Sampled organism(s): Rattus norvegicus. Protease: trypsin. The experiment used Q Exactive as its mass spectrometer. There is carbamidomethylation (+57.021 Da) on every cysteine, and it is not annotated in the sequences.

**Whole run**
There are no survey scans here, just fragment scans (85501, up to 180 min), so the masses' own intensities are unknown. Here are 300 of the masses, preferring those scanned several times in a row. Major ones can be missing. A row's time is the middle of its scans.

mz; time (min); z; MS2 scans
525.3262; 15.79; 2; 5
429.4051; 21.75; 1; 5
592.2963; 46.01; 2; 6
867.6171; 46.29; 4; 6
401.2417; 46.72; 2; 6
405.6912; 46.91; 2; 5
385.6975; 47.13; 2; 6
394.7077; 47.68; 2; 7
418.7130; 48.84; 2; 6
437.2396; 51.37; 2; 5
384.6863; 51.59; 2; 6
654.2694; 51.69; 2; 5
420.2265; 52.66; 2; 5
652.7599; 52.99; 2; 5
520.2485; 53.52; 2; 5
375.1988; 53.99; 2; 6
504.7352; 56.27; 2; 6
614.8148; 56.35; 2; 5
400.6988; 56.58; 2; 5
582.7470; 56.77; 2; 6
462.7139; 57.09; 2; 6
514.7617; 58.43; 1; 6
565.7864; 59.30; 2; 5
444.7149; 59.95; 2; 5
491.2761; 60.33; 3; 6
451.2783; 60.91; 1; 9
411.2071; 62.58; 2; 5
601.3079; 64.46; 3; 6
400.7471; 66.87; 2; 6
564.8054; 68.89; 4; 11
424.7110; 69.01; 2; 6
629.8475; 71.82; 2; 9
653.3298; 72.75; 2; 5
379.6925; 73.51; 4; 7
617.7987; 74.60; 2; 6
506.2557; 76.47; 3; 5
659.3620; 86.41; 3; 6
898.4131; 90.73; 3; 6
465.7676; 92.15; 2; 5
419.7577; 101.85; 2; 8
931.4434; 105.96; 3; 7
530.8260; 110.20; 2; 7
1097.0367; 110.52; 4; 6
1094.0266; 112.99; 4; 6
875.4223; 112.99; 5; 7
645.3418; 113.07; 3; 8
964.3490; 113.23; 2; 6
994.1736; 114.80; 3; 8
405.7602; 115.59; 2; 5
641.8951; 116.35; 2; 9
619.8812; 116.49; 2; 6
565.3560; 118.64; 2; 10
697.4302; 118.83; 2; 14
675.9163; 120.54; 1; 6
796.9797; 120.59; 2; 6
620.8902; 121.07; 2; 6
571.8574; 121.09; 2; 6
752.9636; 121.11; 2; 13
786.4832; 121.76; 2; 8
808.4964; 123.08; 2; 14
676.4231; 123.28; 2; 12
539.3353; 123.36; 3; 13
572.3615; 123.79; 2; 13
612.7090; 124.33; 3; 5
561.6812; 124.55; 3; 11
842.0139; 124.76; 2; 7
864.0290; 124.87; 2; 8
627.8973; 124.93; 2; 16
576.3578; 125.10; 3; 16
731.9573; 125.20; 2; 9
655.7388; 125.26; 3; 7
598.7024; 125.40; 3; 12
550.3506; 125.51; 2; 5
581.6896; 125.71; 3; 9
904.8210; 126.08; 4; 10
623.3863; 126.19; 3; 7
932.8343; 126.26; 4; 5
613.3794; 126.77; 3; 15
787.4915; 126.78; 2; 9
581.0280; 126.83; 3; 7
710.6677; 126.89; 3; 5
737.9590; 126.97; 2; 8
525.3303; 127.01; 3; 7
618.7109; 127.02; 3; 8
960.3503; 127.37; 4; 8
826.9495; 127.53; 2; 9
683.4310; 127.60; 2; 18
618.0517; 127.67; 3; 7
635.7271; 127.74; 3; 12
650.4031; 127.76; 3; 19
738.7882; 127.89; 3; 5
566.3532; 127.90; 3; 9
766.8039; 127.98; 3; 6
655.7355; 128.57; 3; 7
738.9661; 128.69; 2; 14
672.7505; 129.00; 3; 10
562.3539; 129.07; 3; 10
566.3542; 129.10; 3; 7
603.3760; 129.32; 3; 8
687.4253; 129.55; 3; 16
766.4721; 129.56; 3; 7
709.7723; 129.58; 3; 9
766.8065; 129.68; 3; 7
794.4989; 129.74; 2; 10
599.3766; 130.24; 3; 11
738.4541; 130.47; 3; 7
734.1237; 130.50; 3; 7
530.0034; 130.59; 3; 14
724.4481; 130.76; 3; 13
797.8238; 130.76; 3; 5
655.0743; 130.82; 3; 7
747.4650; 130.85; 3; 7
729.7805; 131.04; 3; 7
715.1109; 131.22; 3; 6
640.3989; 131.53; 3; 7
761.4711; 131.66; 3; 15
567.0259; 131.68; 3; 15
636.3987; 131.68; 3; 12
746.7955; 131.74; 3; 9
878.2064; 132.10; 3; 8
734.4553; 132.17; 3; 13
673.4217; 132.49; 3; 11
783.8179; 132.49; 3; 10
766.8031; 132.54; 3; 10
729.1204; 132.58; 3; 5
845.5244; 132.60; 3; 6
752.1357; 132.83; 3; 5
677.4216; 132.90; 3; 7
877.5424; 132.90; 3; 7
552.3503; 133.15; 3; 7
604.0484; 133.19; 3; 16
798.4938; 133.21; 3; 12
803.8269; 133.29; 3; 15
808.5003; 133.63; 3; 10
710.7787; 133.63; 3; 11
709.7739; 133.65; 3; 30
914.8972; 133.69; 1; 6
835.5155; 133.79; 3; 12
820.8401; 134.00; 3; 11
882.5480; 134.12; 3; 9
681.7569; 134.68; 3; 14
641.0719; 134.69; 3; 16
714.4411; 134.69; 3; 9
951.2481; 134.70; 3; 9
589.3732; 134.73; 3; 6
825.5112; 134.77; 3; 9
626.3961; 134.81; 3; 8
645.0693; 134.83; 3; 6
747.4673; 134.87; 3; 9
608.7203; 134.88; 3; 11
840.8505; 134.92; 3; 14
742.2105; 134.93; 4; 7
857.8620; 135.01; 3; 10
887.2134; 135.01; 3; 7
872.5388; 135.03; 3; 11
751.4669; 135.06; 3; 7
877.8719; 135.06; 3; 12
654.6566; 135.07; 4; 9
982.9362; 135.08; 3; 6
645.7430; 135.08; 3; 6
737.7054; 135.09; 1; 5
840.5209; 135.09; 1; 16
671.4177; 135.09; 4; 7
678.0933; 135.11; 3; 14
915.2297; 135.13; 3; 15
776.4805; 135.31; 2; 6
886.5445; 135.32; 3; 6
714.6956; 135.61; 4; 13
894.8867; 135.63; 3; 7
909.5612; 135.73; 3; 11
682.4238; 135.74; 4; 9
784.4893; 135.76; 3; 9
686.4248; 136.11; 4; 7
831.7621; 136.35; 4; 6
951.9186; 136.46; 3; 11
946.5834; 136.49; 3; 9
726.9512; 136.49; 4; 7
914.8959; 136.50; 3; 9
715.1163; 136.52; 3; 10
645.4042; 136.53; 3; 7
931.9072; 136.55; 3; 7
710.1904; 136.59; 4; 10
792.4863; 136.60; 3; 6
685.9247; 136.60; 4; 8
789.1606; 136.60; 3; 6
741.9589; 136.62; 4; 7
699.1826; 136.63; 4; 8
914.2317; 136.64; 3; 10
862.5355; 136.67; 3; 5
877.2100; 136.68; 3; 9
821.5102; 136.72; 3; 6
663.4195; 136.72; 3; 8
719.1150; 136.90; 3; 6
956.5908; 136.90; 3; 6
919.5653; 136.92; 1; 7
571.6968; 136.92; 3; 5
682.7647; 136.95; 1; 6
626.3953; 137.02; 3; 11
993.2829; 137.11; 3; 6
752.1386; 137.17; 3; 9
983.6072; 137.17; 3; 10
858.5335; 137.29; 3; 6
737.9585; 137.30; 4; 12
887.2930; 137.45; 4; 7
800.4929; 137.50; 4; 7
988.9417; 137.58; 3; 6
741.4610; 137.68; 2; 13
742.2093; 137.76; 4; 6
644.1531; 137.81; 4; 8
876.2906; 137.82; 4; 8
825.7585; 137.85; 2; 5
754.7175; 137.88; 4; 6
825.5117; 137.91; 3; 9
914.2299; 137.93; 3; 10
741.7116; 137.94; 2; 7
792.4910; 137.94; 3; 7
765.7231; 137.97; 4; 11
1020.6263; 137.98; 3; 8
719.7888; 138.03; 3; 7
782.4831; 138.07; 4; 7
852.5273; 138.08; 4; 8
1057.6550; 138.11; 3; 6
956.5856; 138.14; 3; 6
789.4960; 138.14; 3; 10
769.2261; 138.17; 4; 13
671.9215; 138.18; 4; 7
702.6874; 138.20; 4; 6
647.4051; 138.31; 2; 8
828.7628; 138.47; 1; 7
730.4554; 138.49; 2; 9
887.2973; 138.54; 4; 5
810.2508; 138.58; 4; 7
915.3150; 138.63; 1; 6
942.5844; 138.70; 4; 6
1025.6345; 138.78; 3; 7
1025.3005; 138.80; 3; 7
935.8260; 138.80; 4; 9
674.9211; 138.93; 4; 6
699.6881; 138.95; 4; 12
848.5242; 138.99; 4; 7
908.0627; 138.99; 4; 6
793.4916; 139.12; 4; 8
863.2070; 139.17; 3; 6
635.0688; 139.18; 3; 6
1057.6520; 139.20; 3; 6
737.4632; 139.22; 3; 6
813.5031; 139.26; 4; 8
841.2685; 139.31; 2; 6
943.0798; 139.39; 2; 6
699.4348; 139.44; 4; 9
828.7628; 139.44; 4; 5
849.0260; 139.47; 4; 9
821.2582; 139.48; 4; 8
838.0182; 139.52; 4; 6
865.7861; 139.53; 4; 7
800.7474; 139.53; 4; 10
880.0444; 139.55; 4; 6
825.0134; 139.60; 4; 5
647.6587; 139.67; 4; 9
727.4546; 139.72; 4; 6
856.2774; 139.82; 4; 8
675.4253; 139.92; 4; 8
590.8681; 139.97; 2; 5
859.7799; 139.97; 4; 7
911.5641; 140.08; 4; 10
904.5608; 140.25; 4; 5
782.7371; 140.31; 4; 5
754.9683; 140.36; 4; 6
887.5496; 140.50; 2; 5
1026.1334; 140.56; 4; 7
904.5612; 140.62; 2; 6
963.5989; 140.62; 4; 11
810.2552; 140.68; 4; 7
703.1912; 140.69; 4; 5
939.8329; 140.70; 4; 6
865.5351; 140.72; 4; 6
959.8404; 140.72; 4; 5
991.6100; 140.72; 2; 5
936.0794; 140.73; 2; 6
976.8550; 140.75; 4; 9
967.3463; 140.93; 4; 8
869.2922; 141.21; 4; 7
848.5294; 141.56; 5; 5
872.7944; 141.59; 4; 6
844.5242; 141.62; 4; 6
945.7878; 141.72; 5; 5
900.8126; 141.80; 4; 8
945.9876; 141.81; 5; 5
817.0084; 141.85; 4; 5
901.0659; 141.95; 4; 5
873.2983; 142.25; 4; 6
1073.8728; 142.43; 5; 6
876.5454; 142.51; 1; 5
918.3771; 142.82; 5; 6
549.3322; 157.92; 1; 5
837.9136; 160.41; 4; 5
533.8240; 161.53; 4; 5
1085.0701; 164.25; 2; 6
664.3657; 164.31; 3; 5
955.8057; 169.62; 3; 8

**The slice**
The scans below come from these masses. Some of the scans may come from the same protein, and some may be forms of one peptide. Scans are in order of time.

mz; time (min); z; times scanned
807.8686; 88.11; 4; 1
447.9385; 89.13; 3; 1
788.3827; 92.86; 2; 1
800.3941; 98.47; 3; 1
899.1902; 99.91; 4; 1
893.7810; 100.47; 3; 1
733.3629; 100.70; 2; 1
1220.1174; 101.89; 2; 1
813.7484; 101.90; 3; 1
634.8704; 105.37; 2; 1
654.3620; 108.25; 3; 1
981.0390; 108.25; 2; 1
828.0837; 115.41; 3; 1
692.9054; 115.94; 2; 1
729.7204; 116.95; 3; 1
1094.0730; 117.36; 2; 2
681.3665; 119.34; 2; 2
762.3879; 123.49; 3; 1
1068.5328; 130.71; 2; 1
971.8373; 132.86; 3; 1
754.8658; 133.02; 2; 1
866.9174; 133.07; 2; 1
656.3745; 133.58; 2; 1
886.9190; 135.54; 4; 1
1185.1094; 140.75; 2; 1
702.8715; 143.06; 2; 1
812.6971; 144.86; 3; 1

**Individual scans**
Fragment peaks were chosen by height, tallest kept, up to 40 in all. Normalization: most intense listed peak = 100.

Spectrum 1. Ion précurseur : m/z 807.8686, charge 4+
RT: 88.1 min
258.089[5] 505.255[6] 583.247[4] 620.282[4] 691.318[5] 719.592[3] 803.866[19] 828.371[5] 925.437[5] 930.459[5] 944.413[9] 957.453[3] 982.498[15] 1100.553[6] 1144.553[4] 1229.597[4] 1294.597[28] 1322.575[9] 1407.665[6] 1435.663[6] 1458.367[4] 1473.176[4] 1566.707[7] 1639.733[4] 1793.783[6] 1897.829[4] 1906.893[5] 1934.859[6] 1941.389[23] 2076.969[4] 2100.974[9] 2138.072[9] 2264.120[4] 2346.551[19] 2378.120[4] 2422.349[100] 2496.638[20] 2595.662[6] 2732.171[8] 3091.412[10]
Leading candidate: HGDSSVFVDSPHGLEPCIPSQGPHADLGCR 90%
From: Death domain-containing membrane protein NRADD (Nradd, Q8K5A9)
Annotated peaks: {"y4+": 505.255, "b6+": 583.247, "y5+": 620.282, "y6+": 691.318, "y7+": 828.371, "y8+": 925.437, "b9+": 944.413, "y12+": 1294.597, "b13+": 1322.575, "y13+": 1407.665, "b14+": 1435.663, "y16+": 1793.783, "y17+": 1906.893, "b18+": 1934.859, "y19+": 2100.974, "y29+": 3091.412}

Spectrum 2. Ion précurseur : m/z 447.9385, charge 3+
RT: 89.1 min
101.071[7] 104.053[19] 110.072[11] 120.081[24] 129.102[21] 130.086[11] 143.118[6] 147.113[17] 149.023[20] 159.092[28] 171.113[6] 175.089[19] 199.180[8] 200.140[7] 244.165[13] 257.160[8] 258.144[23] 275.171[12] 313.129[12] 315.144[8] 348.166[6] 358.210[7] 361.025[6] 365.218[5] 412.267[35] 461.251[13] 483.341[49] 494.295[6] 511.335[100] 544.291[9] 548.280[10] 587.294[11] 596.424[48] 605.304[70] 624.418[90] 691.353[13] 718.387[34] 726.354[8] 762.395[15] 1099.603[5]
Leading candidate: RVVGVLLGSWQK 99%
From: Proteasome 26S subunit, non-ATPase 7 (Psmd7, D4AEH3)
Annotated peaks: {"Imm-Q": 101.071, "b2-NH3++": 120.081, "y1-H2O+": 129.102, "y1-NH3+": 130.086, "int(LG-CO)": 143.118, "y1+": 147.113, "Imm-W": 159.092, "int(LG)": 171.113, "y2-H2O+": 257.160, "y2-NH3+": 258.144, "y2+": 275.171, "int(WQ)": 315.144, "b4+": 412.267, "y3+": 461.251, "a5+": 483.341, "b5+": 511.335, "y4+": 548.280, "y5-H2O+": 587.294, "a6+": 596.424, "y5+": 605.304, "b6+": 624.418, "y6+": 718.387}
Further peaks fit a co-eluting peptide: MAFWNPK (2+), giving y2+ 244.165, y3+ 358.210, y4+ 544.291, y5+ 691.353, y6+ 762.395

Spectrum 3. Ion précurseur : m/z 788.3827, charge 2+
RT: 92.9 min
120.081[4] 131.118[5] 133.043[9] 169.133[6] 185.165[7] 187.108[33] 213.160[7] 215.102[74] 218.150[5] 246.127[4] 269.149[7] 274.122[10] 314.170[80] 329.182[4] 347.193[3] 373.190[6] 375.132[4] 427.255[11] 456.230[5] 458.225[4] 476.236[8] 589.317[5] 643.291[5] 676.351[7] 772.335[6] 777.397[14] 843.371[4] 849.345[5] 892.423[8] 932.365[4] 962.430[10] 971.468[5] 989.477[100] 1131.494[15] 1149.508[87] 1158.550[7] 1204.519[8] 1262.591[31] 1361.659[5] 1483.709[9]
Leading candidate: DVVICPDTSLEEAK 99%
From: Parkinson disease protein 7 homolog (Park7, O88767)
Annotated peaks: {"Imm-C(cam)": 133.043, "int(VI-CO)": 185.165, "a2+": 187.108, "int(VI)": 213.160, "b2+": 215.102, "y2+": 218.150, "int(IC-CO)": 246.127, "int(IC)": 274.122, "b3+": 314.170, "y3-H2O+": 329.182, "y3+": 347.193, "int(VIC)": 373.190, "b4+": 427.255, "y4-H2O+": 458.225, "y4+": 476.236, "y5+": 589.317, "int(PDTSLE)": 643.291, "y6+": 676.351, "y7+": 777.397, "y8+": 892.423, "y9-H2O+": 971.468, "y9+": 989.477, "y10-H2O+": 1131.494, "y10+": 1149.508, "y11+": 1262.591, "y12+": 1361.659}

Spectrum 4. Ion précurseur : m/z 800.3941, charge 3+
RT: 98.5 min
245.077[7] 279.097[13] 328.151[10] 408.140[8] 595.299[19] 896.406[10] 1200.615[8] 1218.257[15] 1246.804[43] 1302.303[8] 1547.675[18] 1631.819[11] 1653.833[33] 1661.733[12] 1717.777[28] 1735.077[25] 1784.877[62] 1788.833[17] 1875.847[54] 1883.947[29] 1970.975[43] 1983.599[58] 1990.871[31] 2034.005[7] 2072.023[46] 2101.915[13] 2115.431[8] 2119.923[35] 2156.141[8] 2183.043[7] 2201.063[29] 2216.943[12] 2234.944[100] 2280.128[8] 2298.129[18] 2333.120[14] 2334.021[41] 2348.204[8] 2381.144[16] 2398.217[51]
Leading candidate: TPETSVMSEDPISNLCRPPLR 90%
From: Torsin-1A-interacting protein 1 (Tor1aip1, Q5PQX1)
Annotated peaks: {"b3+": 328.151, "y14+": 1653.833, "y15+": 1784.877, "y16+": 1883.947, "y17+": 1970.975, "y18+": 2072.023, "y19-H2O+": 2183.043, "y19+": 2201.063, "y20-H2O+": 2280.128, "y20+": 2298.129}
Further peaks fit a co-eluting peptide: AVYDEQGTVDEDSAGLHQDRDWDAYWR (4+), giving y4+ 595.299, y6+ 896.406, y11+ 1547.675, y13+ 1717.777, y15+ 1875.847, y16+ 1990.871, y17+ 2119.923, y18+ 2234.944, y19+ 2334.021

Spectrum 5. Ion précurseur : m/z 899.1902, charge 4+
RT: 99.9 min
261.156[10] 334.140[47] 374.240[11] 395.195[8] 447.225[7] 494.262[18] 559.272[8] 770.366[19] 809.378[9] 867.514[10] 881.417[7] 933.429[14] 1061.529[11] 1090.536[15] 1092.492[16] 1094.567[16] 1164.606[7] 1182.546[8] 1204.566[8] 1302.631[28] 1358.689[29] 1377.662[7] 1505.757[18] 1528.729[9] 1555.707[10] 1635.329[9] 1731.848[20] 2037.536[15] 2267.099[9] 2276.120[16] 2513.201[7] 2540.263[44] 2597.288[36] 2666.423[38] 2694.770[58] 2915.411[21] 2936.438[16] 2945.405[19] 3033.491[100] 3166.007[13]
Leading candidate: AFDLNPPEAVPQQKDPDPEFPTVKYPNPEEGK 90%
From: Phosphoglucomutase 2 (Pgm2, F7FLB2)
Annotated peaks: {"b3+": 334.140, "int(PPEA)": 395.195, "b4+": 447.225, "int(PPEAV)": 494.262, "y5+": 559.272, "y7+": 770.366, "y8+": 933.429, "y9+": 1061.529, "y12+": 1358.689, "y13+": 1505.757, "y15+": 1731.848, "y22+": 2540.263, "y26+": 2936.438, "y27+": 3033.491}

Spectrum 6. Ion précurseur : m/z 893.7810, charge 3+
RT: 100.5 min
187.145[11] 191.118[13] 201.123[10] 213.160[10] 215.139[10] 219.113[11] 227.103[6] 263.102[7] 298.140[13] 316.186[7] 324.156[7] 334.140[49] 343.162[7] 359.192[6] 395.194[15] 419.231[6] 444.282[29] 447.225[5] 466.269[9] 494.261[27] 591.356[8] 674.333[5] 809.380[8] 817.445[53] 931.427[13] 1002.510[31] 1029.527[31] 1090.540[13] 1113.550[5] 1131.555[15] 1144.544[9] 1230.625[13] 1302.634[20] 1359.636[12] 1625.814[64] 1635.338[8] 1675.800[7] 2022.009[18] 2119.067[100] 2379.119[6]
Relative to scan 5, this peptide measures about 914.41 Da lighter. The peaks in common include scan 5's b3+ and b4+. Moved by the same mass: scan 5's y12+ to 444.282 (y4+ here), y13+ to 591.356 (y5+ here), y15+ to 817.445 (y7+ here), y26+ to 2022.009 (y18+ here), y27+ to 2119.067 (y19+ here).
Leading candidate: AFDLNPPEAVPQQKDPDPEFPTVK 90%
From: Phosphoglucomutase 2 (Pgm2, F7FLB2)
Annotated peaks: {"a2+": 191.118, "int(TV)": 201.123, "b2+": 219.113, "int(PE)": 227.103, "int(FD)": 263.102, "int(PEA)": 298.140, "int(PPE)": 324.156, "b3+": 334.140, "int(DLN)": 343.162, "int(PPEA)": 395.194, "a4+": 419.231, "y4+": 444.282, "b4+": 447.225, "int(PPEAV)": 494.261, "y5+": 591.356, "y7+": 817.445, "y18-H2O++": 1002.510, "y9+": 1029.527, "y10+": 1144.544, "y14+": 1625.814, "y18+": 2022.009, "y19+": 2119.067}

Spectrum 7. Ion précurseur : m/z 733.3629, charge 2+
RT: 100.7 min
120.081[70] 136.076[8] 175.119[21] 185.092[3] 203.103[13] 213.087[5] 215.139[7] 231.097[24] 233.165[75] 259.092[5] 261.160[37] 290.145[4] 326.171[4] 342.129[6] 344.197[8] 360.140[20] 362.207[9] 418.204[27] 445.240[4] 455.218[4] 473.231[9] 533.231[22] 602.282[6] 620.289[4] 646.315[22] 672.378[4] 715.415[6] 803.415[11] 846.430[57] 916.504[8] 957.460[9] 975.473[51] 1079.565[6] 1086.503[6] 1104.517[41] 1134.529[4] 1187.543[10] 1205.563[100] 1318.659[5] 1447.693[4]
Leading candidate: FLTEELSLDQDR 99%
From: D-dopachrome decarboxylase (Ddt, P80254)
Annotated peaks: {"Imm-F": 120.081, "y1+": 175.119, "int(TE-CO)": 203.103, "int(TE-H2O)": 213.087, "int(LT)": 215.139, "int(TE)": 231.097, "a2+": 233.165, "int(EE)": 259.092, "b2+": 261.160, "y2+": 290.145, "int(TEE-H2O)": 342.129, "b3-H2O+": 344.197, "int(TEE)": 360.140, "b3+": 362.207, "y3+": 418.204, "y4+": 533.231, "b5-H2O+": 602.282, "b5+": 620.289, "y5+": 646.315, "y7+": 846.430, "y8-H2O+": 957.460, "y8+": 975.473, "y9-H2O+": 1086.503, "y9+": 1104.517, "y10-H2O+": 1187.543, "y10+": 1205.563, "y11+": 1318.659}

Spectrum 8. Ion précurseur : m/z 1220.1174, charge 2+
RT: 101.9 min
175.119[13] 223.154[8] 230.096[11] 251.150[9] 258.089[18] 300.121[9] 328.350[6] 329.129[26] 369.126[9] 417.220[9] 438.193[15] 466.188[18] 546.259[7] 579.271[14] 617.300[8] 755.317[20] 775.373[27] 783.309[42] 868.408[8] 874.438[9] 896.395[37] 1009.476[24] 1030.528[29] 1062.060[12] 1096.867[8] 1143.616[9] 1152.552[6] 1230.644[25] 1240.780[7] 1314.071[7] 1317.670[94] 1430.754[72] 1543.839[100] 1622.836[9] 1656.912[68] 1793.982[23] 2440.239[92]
Leading candidate: STEPCAHLLISSIGVVGTAEQNR 99%
From: D-dopachrome decarboxylase (Ddt, P80254)
Annotated peaks: {"y1+": 175.119, "int(HL-CO)": 223.154, "int(PC-CO)": 230.096, "int(HL)": 251.150, "int(PC)": 258.089, "b3-H2O+": 300.121, "int(PCA)": 329.129, "y3+": 417.220, "int(PCAH)": 466.188, "y4+": 546.259, "int(PCAHL)": 579.271, "y5+": 617.300, "a7+": 755.317, "y7+": 775.373, "b7+": 783.309, "y8+": 874.438, "b8+": 896.395, "b9+": 1009.476, "y10+": 1030.528, "y11+": 1143.616, "y12+": 1230.644, "y13+": 1317.670, "y14+": 1430.754, "y15+": 1543.839, "y16+": 1656.912, "y17+": 1793.982}

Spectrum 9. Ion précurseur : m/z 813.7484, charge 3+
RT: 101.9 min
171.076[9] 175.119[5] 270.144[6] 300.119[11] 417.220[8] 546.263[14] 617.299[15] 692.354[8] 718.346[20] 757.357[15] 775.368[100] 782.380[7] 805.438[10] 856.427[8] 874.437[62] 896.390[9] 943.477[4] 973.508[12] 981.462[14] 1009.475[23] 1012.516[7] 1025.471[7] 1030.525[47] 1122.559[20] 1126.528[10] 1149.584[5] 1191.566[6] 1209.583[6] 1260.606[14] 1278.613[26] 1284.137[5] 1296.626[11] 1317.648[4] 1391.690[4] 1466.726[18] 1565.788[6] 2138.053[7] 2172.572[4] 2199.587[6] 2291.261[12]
The same neutral mass as scan 8, in a different charge state and at about the same time. Shared peaks include that scan's b9+, y1+, y3+, y4+, y5+, y7+, y8+ and y10+.
Leading candidate: STEPCAHLLISSIGVVGTAEQNR 99%
From: D-dopachrome decarboxylase (Ddt, P80254)
Annotated peaks: {"b2-H2O+": 171.076, "y1+": 175.119, "b3-H2O+": 300.119, "y3+": 417.220, "y4+": 546.263, "y5+": 617.299, "int(PCAHLL)": 692.354, "y6+": 718.346, "y7-H2O+": 757.357, "y7+": 775.368, "y8-H2O+": 856.427, "y8+": 874.437, "b8+": 896.390, "y9+": 973.508, "b9+": 1009.475, "y10-H2O+": 1012.516, "y10+": 1030.525, "b10+": 1122.559, "b11+": 1209.583, "b12-H2O+": 1278.613, "b12+": 1296.626, "b13-H2O+": 1391.690, "b14+": 1466.726, "b15+": 1565.788}

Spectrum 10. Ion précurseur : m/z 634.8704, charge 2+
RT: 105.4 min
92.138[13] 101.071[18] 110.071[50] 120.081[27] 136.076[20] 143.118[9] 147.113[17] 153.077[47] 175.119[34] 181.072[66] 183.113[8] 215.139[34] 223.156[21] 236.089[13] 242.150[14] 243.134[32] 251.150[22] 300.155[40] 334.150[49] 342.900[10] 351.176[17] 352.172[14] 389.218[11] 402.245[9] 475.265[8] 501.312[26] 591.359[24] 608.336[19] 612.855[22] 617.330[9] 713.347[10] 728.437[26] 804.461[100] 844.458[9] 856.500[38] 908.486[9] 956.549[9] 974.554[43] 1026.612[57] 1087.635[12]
Leading candidate: IEGLQNLVNLR 99%
From: Protein phosphatase 1 regulatory subunit 7 (Ppp1r7, Q5HZV9)
Annotated peaks: {"Imm-Q": 101.071, "y1+": 175.119, "a2+": 215.139, "b2+": 243.134, "b3+": 300.155, "y3+": 402.245, "y4+": 501.312, "y6+": 728.437, "y7+": 856.500, "y9+": 1026.612}

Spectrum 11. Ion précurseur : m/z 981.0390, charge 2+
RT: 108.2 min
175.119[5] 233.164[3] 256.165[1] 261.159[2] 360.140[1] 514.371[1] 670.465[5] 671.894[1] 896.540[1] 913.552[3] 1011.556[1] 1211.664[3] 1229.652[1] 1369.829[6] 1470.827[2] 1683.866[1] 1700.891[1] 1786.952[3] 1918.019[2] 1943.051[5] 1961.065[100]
Relative to scan 7, this peptide measures about 495.35 Da heavier. Shared peaks include scan 7's b2+ and y1+. Moved by the same mass: that scan's y3+ to 913.552 (y7+ here), y8+ to 1470.827 (y12+ here), y10+ to 1700.891 (y14+ here).
Leading candidate: FLTEELSLDQDRIIIR 90%
From: D-dopachrome decarboxylase (Ddt, P80254)
Annotated peaks: {"y1+": 175.119, "a2+": 233.164, "b2+": 261.159, "int(TEE)": 360.140, "y4+": 514.371, "y5+": 670.465, "y7-NH3+": 896.540, "y7+": 913.552, "y8-NH3+": 1011.556, "y10-NH3+": 1211.664, "y12+": 1470.827, "y14-NH3+": 1683.866, "y14+": 1700.891, "b15+": 1786.952, "prec+": 1961.065}

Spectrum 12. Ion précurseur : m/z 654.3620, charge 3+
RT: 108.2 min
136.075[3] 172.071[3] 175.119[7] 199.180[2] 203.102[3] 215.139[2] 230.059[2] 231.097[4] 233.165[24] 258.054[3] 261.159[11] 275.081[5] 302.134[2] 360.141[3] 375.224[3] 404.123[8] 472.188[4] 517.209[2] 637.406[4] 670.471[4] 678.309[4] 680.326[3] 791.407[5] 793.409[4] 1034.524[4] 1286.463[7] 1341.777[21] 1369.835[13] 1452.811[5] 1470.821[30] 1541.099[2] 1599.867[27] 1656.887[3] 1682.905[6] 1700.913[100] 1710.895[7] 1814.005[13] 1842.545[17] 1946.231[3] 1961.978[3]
The same neutral mass as scan 11, at another charge and at about the same time. Shared peaks include that scan's b2+, y1+, y5+, y12+ and y14+.
Leading candidate: FLTEELSLDQDRIIIR 90%
From: D-dopachrome decarboxylase (Ddt, P80254)
Annotated peaks: {"y1+": 175.119, "int(TE-CO)": 203.102, "int(LT)": 215.139, "int(TE)": 231.097, "a2+": 233.165, "b2+": 261.159, "int(TEE)": 360.141, "y5+": 670.471, "y11+": 1341.777, "y12-H2O+": 1452.811, "y12+": 1470.821, "y13+": 1599.867, "y14-H2O+": 1682.905, "y14+": 1700.913, "y15+": 1814.005}

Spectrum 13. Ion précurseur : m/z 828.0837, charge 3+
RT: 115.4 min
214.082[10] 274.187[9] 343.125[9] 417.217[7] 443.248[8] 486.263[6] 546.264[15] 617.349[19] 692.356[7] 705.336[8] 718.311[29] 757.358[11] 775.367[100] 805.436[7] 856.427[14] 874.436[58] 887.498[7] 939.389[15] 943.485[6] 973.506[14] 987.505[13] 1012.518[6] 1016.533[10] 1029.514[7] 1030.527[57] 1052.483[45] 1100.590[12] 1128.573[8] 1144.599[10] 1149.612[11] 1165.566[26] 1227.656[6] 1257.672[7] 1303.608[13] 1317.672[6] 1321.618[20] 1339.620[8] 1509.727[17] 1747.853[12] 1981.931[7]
Leading candidate: [Carbamyl]-STEPCAHLLISSIGVVGTAEQNR 35%
From: D-dopachrome decarboxylase (Ddt, P80254), if the peptide is right
Annotated peaks: {"b2-H2O+": 214.082, "b3-H2O+": 343.125, "y3+": 417.217, "y4+": 546.264, "int(PCAHLL)": 692.356, "y7-H2O+": 757.358, "y7+": 775.367, "y8-H2O+": 856.427, "y8+": 874.436, "b8+": 939.389, "y9+": 973.506, "y10-H2O+": 1012.518, "y10+": 1030.527, "b9+": 1052.483, "b10+": 1165.566, "y13+": 1317.672, "b12-H2O+": 1321.618, "b12+": 1339.620, "b14+": 1509.727}

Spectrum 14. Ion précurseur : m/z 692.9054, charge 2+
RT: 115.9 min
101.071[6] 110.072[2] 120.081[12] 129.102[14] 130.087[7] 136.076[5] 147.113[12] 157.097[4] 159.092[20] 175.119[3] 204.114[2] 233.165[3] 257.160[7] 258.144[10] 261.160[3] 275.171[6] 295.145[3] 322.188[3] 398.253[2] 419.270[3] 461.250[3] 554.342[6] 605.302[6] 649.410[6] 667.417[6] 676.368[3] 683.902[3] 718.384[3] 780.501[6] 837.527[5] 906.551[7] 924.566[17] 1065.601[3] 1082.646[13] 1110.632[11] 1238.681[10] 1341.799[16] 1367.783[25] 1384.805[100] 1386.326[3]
Relative to scan 2, the neutral mass is about 43.00 Da heavier. Recurring here: that scan's y1+, y2+, y3+, y5+ and y6+. Shifted by that mass: that scan's b5+ to 554.342, b6+ to 667.417.
Leading candidate: [Carbamyl]-RVVGVLLGSWQK 60%
From: Proteasome 26S subunit, non-ATPase 7 (Psmd7, D4AEH3), if the peptide is right
Annotated peaks: {"Imm-Q": 101.071, "y1-H2O+": 129.102, "y1-NH3+": 130.087, "y1+": 147.113, "Imm-W": 159.092, "y2-H2O+": 257.160, "y2-NH3+": 258.144, "y2+": 275.171, "b3+": 398.253, "b8++": 419.270, "y3+": 461.250, "b5+": 554.342, "y5+": 605.302, "b6-H2O+": 649.410, "b6+": 667.417, "prec-H2O++": 683.902, "y6+": 718.384, "b7+": 780.501, "b8+": 837.527, "b9-H2O+": 906.551, "b9+": 924.566, "a10+": 1082.646, "b10+": 1110.632, "b11+": 1238.681, "prec+": 1384.805}

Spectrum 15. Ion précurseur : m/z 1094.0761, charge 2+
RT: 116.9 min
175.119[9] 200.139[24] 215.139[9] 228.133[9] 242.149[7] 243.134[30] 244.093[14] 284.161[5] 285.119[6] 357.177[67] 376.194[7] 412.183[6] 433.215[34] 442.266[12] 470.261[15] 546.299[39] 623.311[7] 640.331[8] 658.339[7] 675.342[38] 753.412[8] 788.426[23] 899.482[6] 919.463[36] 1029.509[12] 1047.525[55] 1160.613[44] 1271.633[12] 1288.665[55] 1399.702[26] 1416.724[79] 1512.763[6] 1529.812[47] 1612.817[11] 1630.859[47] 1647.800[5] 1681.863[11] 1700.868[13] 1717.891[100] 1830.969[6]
Leading candidate: IENISTLQQLQMLELGSNR 99%
From: Protein phosphatase 1 regulatory subunit 7 (Ppp1r7, Q5HZV9)
Annotated peaks: {"y1+": 175.119, "int(NI-CO)": 200.139, "a2+": 215.139, "int(NI)": 228.133, "int(LQ)": 242.149, "b2+": 243.134, "int(EN)": 244.093, "b3+": 357.177, "y3+": 376.194, "y4+": 433.215, "a4+": 442.266, "b4+": 470.261, "y5+": 546.299, "b6-H2O+": 640.331, "b6+": 658.339, "y6+": 675.342, "b7-H2O+": 753.412, "y7+": 788.426, "b8+": 899.482, "y8+": 919.463, "y9-H2O+": 1029.509, "y9+": 1047.525, "y10+": 1160.613, "y11-NH3+": 1271.633, "y11+": 1288.665, "y12+": 1416.724, "y13+": 1529.812, "y14+": 1630.859, "y15-NH3+": 1700.868, "y15+": 1717.891, "y16+": 1830.969}

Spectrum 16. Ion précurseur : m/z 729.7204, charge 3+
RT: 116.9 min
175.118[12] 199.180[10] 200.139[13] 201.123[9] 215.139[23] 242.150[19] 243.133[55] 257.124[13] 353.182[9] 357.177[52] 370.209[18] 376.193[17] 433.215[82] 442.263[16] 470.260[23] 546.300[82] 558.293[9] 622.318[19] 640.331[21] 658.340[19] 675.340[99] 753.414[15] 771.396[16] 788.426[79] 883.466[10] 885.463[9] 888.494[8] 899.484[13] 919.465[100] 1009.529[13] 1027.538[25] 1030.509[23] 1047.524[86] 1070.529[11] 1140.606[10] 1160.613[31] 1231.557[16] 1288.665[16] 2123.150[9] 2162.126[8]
The same neutral mass as scan 15, in a different charge state and at about the same time. Recurring here: scan 15's y4+, y5+, y6+, y7+, y8+, y9+, y10+ and y11+.
Leading candidate: IENISTLQQLQMLELGSNR 99%
From: Protein phosphatase 1 regulatory subunit 7 (Ppp1r7, Q5HZV9)
Annotated peaks: {"y1+": 175.118, "int(IS)": 201.123, "a2+": 215.139, "int(LQ)": 242.150, "b2+": 243.133, "int(QQ)": 257.124, "b3+": 357.177, "int(LQQ)": 370.209, "y3+": 376.193, "y4+": 433.215, "a4+": 442.263, "b4+": 470.260, "y5+": 546.300, "b6-H2O+": 640.331, "b6+": 658.340, "y6+": 675.340, "b7-H2O+": 753.414, "y7-NH3+": 771.396, "y7+": 788.426, "b8+": 899.484, "y8+": 919.465, "b9-H2O+": 1009.529, "b9+": 1027.538, "y9+": 1047.524, "y10+": 1160.613, "y11+": 1288.665}

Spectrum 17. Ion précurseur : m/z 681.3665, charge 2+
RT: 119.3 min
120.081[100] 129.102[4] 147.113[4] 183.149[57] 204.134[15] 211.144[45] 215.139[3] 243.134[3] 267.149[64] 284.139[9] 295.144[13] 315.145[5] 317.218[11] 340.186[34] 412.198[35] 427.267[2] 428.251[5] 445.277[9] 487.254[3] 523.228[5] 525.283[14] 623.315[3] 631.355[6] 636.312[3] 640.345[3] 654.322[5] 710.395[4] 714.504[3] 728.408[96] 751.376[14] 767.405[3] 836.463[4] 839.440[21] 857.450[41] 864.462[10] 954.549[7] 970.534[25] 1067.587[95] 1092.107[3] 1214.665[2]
Leading candidate: FFPLEPWQIGK 99%
From: D-dopachrome decarboxylase (Ddt, P80254)
Annotated peaks: {"Imm-F": 120.081, "y1-H2O+": 129.102, "y1+": 147.113, "int(PL-CO)": 183.149, "y2+": 204.134, "int(PL)": 211.144, "int(LE-CO)": 215.139, "int(LE)": 243.134, "a2+": 267.149, "int(PW)": 284.139, "b2+": 295.144, "int(WQ)": 315.145, "y3+": 317.218, "int(PLE)": 340.186, "int(PWQ)": 412.198, "y4-H2O+": 427.267, "y4-NH3+": 428.251, "y4+": 445.277, "int(FPLE)": 487.254, "int(PWQI)": 525.283, "int(PLEPW)": 623.315, "y5+": 631.355, "y6+": 728.408, "int(PLEPWQ)": 751.376, "y7-H2O+": 839.440, "y7+": 857.450, "y8+": 970.534, "y9+": 1067.587, "y10+": 1214.665}

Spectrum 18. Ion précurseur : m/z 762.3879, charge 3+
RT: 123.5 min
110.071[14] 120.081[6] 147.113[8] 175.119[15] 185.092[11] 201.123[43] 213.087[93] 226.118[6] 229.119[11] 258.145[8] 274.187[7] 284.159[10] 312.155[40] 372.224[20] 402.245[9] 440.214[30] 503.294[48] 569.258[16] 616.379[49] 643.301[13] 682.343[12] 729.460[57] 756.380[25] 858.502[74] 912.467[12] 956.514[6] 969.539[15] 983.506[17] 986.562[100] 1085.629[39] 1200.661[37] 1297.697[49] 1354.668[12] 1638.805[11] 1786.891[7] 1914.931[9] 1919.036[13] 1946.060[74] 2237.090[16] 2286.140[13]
Leading candidate: RELDELVGAIEEHFFQPQK 90%
From: Phosphoglucomutase 2 (Pgm2, F7FLB2)
Annotated peaks: {"Imm-H": 110.071, "Imm-F": 120.081, "y1+": 147.113, "y2-NH3+": 258.145, "y3+": 372.224, "b5+": 643.301, "b6+": 756.380, "b8+": 912.467, "b9+": 983.506, "b12+": 1354.668, "b14+": 1638.805}

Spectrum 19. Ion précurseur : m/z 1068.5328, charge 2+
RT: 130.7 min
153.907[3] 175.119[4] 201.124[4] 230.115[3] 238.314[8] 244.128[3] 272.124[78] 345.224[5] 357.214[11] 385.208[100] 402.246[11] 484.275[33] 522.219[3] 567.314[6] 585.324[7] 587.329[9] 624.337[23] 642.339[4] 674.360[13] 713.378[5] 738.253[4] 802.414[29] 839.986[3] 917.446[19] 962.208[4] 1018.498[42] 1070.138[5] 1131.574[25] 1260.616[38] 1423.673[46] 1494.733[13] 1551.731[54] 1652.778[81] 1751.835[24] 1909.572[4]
Leading candidate: [Carbamyl]-DLLVTGAYEITDQSGGAGGLR 80%
From: Transmembrane emp24 domain-containing protein 10 (Tmed10, Q63584), if the peptide is right
Annotated peaks: {"y1+": 175.119, "int(VT)": 201.124, "int(TGA)": 230.115, "a2+": 244.128, "b2+": 272.124, "y3+": 345.224, "a3+": 357.214, "b3+": 385.208, "y4+": 402.246, "b4+": 484.275, "b5-H2O+": 567.314, "b5+": 585.324, "y7+": 587.329, "b6-H2O+": 624.337, "b6+": 642.339, "y8+": 674.360, "b7+": 713.378, "y9+": 802.414, "y10+": 917.446, "y11+": 1018.498, "y12+": 1131.574, "y13+": 1260.616, "y14+": 1423.673, "y15+": 1494.733, "y16+": 1551.731, "y17+": 1652.778, "y18+": 1751.835}

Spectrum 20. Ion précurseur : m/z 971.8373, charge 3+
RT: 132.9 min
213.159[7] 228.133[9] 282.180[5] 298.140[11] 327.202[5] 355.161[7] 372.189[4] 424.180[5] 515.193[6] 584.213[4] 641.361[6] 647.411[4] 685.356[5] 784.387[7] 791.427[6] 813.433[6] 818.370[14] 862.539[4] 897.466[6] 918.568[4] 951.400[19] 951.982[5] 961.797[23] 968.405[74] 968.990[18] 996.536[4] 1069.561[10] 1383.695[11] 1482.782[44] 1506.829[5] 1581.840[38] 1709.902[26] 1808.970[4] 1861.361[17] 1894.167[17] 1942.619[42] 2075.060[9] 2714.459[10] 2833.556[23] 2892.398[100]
Leading candidate: VLEDALTAIGREDVVQVLSSPAEGCSVV 90%
From: Death domain-containing membrane protein NRADD (Nradd, Q8K5A9)
Annotated peaks: {"b2+": 213.159, "int(PAE)": 298.140, "int(VVQ)": 327.202, "int(PAEG)": 355.161, "int(PAEGC)": 515.193, "b15++": 791.427, "b8+": 813.433, "y8+": 818.370, "b19-NH3++": 996.536, "b13+": 1383.695, "b14+": 1482.782, "b15+": 1581.840, "b16+": 1709.902, "b17+": 1808.970}

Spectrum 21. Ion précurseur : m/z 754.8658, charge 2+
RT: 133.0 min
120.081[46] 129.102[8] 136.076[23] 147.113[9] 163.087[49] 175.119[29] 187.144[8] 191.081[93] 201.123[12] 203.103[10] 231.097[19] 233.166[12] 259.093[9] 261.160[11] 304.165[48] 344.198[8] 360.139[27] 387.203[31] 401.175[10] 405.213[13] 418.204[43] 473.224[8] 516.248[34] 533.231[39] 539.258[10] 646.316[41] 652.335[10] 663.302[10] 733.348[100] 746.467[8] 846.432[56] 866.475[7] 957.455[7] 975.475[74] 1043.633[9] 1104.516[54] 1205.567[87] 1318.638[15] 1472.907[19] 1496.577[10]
Against scan 7, the neutral mass is about 43.01 Da heavier. The peaks in common include scan 7's y3+, y4+, y5+, y7+, y8+, y9+, y10+ and y11+. Moved by the same mass: scan 7's b2+ to 304.165, b3+ to 405.213, b5+ to 663.302.
Leading candidate: [Carbamyl]-FLTEELSLDQDR 90%
From: D-dopachrome decarboxylase (Ddt, P80254)
Annotated peaks: {"Imm-F": 120.081, "a1+": 163.087, "y1+": 175.119, "b1+": 191.081, "int(LS)": 201.123, "int(TE-CO)": 203.103, "int(TE)": 231.097, "int(EE)": 259.093, "b2+": 304.165, "int(TEE)": 360.139, "b3-H2O+": 387.203, "y3-NH3+": 401.175, "b3+": 405.213, "y3+": 418.204, "int(LTEE)": 473.224, "b4-H2O+": 516.248, "y4+": 533.231, "y5+": 646.316, "b5+": 663.302, "y6+": 733.348, "y7+": 846.432, "y8-H2O+": 957.455, "y8+": 975.475, "y9+": 1104.516, "y10+": 1205.567, "y11+": 1318.638}

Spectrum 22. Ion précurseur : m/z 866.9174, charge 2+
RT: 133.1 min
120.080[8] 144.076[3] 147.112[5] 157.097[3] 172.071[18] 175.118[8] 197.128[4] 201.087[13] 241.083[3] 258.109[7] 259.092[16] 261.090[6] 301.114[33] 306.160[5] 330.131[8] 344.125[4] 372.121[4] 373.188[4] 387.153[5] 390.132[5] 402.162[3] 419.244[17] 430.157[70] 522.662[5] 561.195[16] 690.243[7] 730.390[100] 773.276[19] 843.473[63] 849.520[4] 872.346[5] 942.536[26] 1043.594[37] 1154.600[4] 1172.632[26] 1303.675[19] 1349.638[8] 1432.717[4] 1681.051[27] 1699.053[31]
Leading candidate: [Carbamyl]-GAEEMETVIPVDIMR 90%
From: Parkinson disease protein 7 homolog (Park7, O88767)
Annotated peaks: {"a2+": 144.076, "b2+": 172.071, "y1+": 175.118, "int(PV)": 197.128, "int(AE)": 201.087, "int(EE-H2O)": 241.083, "int(EE)": 259.092, "int(EM)": 261.090, "b3+": 301.114, "y2+": 306.160, "int(AEE)": 330.131, "int(EEM-H2O)": 372.121, "int(EEM)": 390.132, "a4+": 402.162, "y3+": 419.244, "b4+": 430.157, "b5+": 561.195, "b6+": 690.243, "y6+": 730.390, "b7-H2O+": 773.276, "y7+": 843.473, "b8-H2O+": 872.346, "y8+": 942.536, "y9+": 1043.594, "y10+": 1172.632, "y11+": 1303.675, "y12+": 1432.717}

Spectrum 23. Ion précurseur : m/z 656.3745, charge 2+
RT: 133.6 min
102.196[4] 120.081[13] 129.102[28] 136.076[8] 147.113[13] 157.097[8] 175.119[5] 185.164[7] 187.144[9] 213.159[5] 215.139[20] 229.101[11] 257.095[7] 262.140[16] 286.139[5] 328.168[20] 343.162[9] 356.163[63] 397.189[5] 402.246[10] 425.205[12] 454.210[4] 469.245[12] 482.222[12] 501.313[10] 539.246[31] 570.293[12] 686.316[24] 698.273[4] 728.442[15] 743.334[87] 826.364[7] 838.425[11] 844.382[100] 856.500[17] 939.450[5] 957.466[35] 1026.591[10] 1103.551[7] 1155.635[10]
Relative to scan 10, this peptide measures about 43.01 Da heavier. Recurring here: that scan's y1+, y3+, y4+, y6+ and y7+. Shifted by that mass: that scan's b2+ to 286.139, b3+ to 343.162.
Leading candidate: [Carbamyl]-IEGLQNLVNLR 85%
From: Protein phosphatase 1 regulatory subunit 7 (Ppp1r7, Q5HZV9)
Annotated peaks: {"a1+": 129.102, "b1+": 157.097, "y1+": 175.119, "b2+": 286.139, "b3+": 343.162, "y3+": 402.246, "y4+": 501.313, "y6+": 728.442, "y7+": 856.500, "y10+": 1155.635}

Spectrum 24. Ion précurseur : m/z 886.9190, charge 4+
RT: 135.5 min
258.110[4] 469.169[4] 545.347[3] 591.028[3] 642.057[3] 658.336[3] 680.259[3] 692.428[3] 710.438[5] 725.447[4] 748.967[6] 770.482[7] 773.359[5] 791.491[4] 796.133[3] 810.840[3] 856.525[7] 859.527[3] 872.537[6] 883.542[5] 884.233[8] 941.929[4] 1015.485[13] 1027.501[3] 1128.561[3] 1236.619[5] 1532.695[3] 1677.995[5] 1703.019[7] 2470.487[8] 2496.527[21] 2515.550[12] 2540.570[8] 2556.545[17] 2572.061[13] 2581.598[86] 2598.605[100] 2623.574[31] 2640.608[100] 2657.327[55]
Leading candidate: GGAGENLENTMAAFQHAVTIGTDMLELDCHITK 60%
From: Lysophospholipase D GDPD1 (Gdpd1, Q0VGK4), if the peptide is right
Annotated peaks: {"b6-NH3+": 469.169, "y5+": 658.336, "y6+": 773.359, "b19-NH3++": 941.929, "y8+": 1015.485, "y18++": 1027.501, "y9+": 1128.561, "y13+": 1532.695}

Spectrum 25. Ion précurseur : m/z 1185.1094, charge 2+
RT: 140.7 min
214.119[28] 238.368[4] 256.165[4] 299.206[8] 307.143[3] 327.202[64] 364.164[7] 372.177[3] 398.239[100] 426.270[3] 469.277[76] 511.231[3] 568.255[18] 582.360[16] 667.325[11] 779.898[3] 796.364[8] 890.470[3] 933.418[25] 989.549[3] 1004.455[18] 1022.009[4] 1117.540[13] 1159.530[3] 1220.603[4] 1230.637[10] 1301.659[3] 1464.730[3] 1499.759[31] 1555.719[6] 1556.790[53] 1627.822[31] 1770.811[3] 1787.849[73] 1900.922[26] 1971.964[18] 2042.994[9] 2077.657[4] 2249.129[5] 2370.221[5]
Leading candidate: [Carbamyl]-GLIAAICAGPTALLAHEVGFGCK 90%
From: Parkinson disease protein 7 homolog (Park7, O88767)
Annotated peaks: {"b2+": 214.119, "int(IAA)": 256.165, "a3+": 299.206, "y2+": 307.143, "b3+": 327.202, "y3+": 364.164, "b4+": 398.239, "b5+": 469.277, "y4+": 511.231, "y5+": 568.255, "b6+": 582.360, "y6+": 667.325, "y7+": 796.364, "y8+": 933.418, "y9+": 1004.455, "y20++": 1022.009, "y10+": 1117.540, "y11+": 1230.637, "y12+": 1301.659, "y14+": 1499.759, "y15+": 1556.790, "y16+": 1627.822, "y17-NH3+": 1770.811, "y17+": 1787.849, "y18+": 1900.922, "y19+": 1971.964, "y20+": 2042.994}

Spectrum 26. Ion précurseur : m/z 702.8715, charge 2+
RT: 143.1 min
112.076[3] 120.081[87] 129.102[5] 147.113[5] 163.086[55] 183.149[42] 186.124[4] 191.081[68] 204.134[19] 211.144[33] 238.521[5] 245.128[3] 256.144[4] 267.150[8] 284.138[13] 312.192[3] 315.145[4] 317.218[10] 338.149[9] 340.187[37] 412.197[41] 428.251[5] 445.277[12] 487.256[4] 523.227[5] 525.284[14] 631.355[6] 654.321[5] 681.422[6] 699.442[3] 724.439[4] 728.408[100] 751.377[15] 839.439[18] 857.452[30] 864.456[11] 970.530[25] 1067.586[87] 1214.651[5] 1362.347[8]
Relative to scan 17, the neutral mass is about 43.01 Da heavier. Recurring here: scan 17's y3+, y4+, y5+, y6+, y7+, y8+, y9+ and y10+. Moved by the same mass: scan 17's b2+ to 338.149.
Leading candidate: [Carbamyl]-FFPLEPWQIGK 90%
From: D-dopachrome decarboxylase (Ddt, P80254)
Annotated peaks: {"Imm-F": 120.081, "y1-H2O+": 129.102, "y1+": 147.113, "a1+": 163.086, "int(PL-CO)": 183.149, "y2-H2O+": 186.124, "b1+": 191.081, "y2+": 204.134, "int(PL)": 211.144, "int(FP)": 245.128, "int(PW-CO)": 256.144, "int(PW)": 284.138, "int(WQ)": 315.145, "y3+": 317.218, "b2+": 338.149, "int(PLE)": 340.187, "int(PWQ)": 412.197, "y4-NH3+": 428.251, "y4+": 445.277, "int(FPLE)": 487.256, "int(PWQI)": 525.284, "y5+": 631.355, "y6+": 728.408, "int(PLEPWQ)": 751.377, "y7-H2O+": 839.439, "y7+": 857.452, "y8+": 970.530, "y9+": 1067.586, "y10+": 1214.651}

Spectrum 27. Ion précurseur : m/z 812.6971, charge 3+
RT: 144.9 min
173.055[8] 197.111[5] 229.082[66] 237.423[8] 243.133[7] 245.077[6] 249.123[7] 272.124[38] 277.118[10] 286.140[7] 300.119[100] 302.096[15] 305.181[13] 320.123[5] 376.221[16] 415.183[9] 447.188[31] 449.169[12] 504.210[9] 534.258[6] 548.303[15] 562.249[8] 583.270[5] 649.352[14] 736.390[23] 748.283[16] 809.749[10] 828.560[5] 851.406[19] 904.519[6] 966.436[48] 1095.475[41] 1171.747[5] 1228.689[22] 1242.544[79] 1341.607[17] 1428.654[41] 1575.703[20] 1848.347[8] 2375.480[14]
Leading candidate: [Acetyl]-ADAFGDELFSVFEDDSTTAAGTK 99%
From: Exosome RNA helicase MTR4 (Mtrex, A0A8I5ZXU0)
Annotated peaks: {"int(GD)": 173.055, "b2+": 229.082, "int(EL)": 243.133, "int(DE)": 245.077, "int(FE-CO)": 249.123, "a3+": 272.124, "int(FE)": 277.118, "b3+": 300.119, "int(GDE)": 302.096, "y3+": 305.181, "int(FGD)": 320.123, "y4+": 376.221, "int(GDEL)": 415.183, "b4+": 447.188, "int(FGDE)": 449.169, "b5+": 504.210, "y6+": 548.303, "y7+": 649.352, "y8+": 736.390, "b7+": 748.283, "y9+": 851.406, "y10+": 966.436, "b10+": 1095.475, "y12+": 1242.544, "b12+": 1341.607, "y14+": 1428.654, "y15+": 1575.703}

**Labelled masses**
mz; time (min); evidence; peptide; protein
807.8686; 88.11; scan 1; HGDSSVFVDSPHGLEPCIPSQGPHADLGCR; Nradd
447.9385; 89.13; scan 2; RVVGVLLGSWQK; Psmd7
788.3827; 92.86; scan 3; DVVICPDTSLEEAK; Park7
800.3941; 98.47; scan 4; TPETSVMSEDPISNLCRPPLR; Tor1aip1
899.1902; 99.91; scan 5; AFDLNPPEAVPQQKDPDPEFPTVKYPNPEEGK; Pgm2
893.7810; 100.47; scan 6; AFDLNPPEAVPQQKDPDPEFPTVK; Pgm2
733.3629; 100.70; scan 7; FLTEELSLDQDR; Ddt
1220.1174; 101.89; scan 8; STEPCAHLLISSIGVVGTAEQNR; Ddt
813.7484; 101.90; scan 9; STEPCAHLLISSIGVVGTAEQNR; Ddt
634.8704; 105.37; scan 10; IEGLQNLVNLR; Ppp1r7
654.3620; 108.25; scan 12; FLTEELSLDQDRIIIR; Ddt
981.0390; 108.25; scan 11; FLTEELSLDQDRIIIR; Ddt
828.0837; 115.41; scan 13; [Carbamyl]-STEPCAHLLISSIGVVGTAEQNR (only a guess); Ddt, if the peptide is right
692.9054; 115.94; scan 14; [Carbamyl]-RVVGVLLGSWQK (uncertain); Psmd7, if the peptide is right
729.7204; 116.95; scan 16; IENISTLQQLQMLELGSNR; Ppp1r7
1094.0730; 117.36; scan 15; IENISTLQQLQMLELGSNR; Ppp1r7
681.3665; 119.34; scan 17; FFPLEPWQIGK; Ddt
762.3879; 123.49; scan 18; RELDELVGAIEEHFFQPQK; Pgm2
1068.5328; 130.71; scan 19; [Carbamyl]-DLLVTGAYEITDQSGGAGGLR (uncertain); Tmed10, if the peptide is right
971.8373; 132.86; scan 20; VLEDALTAIGREDVVQVLSSPAEGCSVV; Nradd
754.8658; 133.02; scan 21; [Carbamyl]-FLTEELSLDQDR; Ddt
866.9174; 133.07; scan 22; [Carbamyl]-GAEEMETVIPVDIMR; Park7
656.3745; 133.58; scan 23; [Carbamyl]-IEGLQNLVNLR; Ppp1r7
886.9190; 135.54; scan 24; GGAGENLENTMAAFQHAVTIGTDMLELDCHITK (uncertain); Gdpd1, if the peptide is right
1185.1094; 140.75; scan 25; [Carbamyl]-GLIAAICAGPTALLAHEVGFGCK; Park7
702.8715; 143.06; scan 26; [Carbamyl]-FFPLEPWQIGK; Ddt
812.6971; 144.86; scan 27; [Acetyl]-ADAFGDELFSVFEDDSTTAAGTK; Mtrex

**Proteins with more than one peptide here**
- Scans 1 and 20: 2 peptides of Death domain-containing membrane protein NRADD (Nradd, Q8K5A9). These scans cover residues 103-132 and 201-228 of its 228 residues.
- Scans 3, 22 and 25: 3 peptides of Parkinson disease protein 7 homolog (Park7, O88767). These scans cover residues 13-27, 49-62 and 100-122 of its 189 residues.
- Scans 5, 6 and 18: 3 peptides of Phosphoglucomutase 2 (Pgm2, F7FLB2). These scans cover residues 300-331 and 617-635 of its 643 residues.
- Scans 7, 8, 9, 11, 12, 17, 21 and 26: 4 peptides of D-dopachrome decarboxylase (Ddt, P80254). These scans cover residues 53-75 and 84-110 of its 118 residues. Scan 13 may belong here too.
- Scans 10, 15, 16 and 23: 2 peptides of Protein phosphatase 1 regulatory subunit 7 (Ppp1r7, Q5HZV9). These scans cover residues 179-197 and 245-255 of its 360 residues.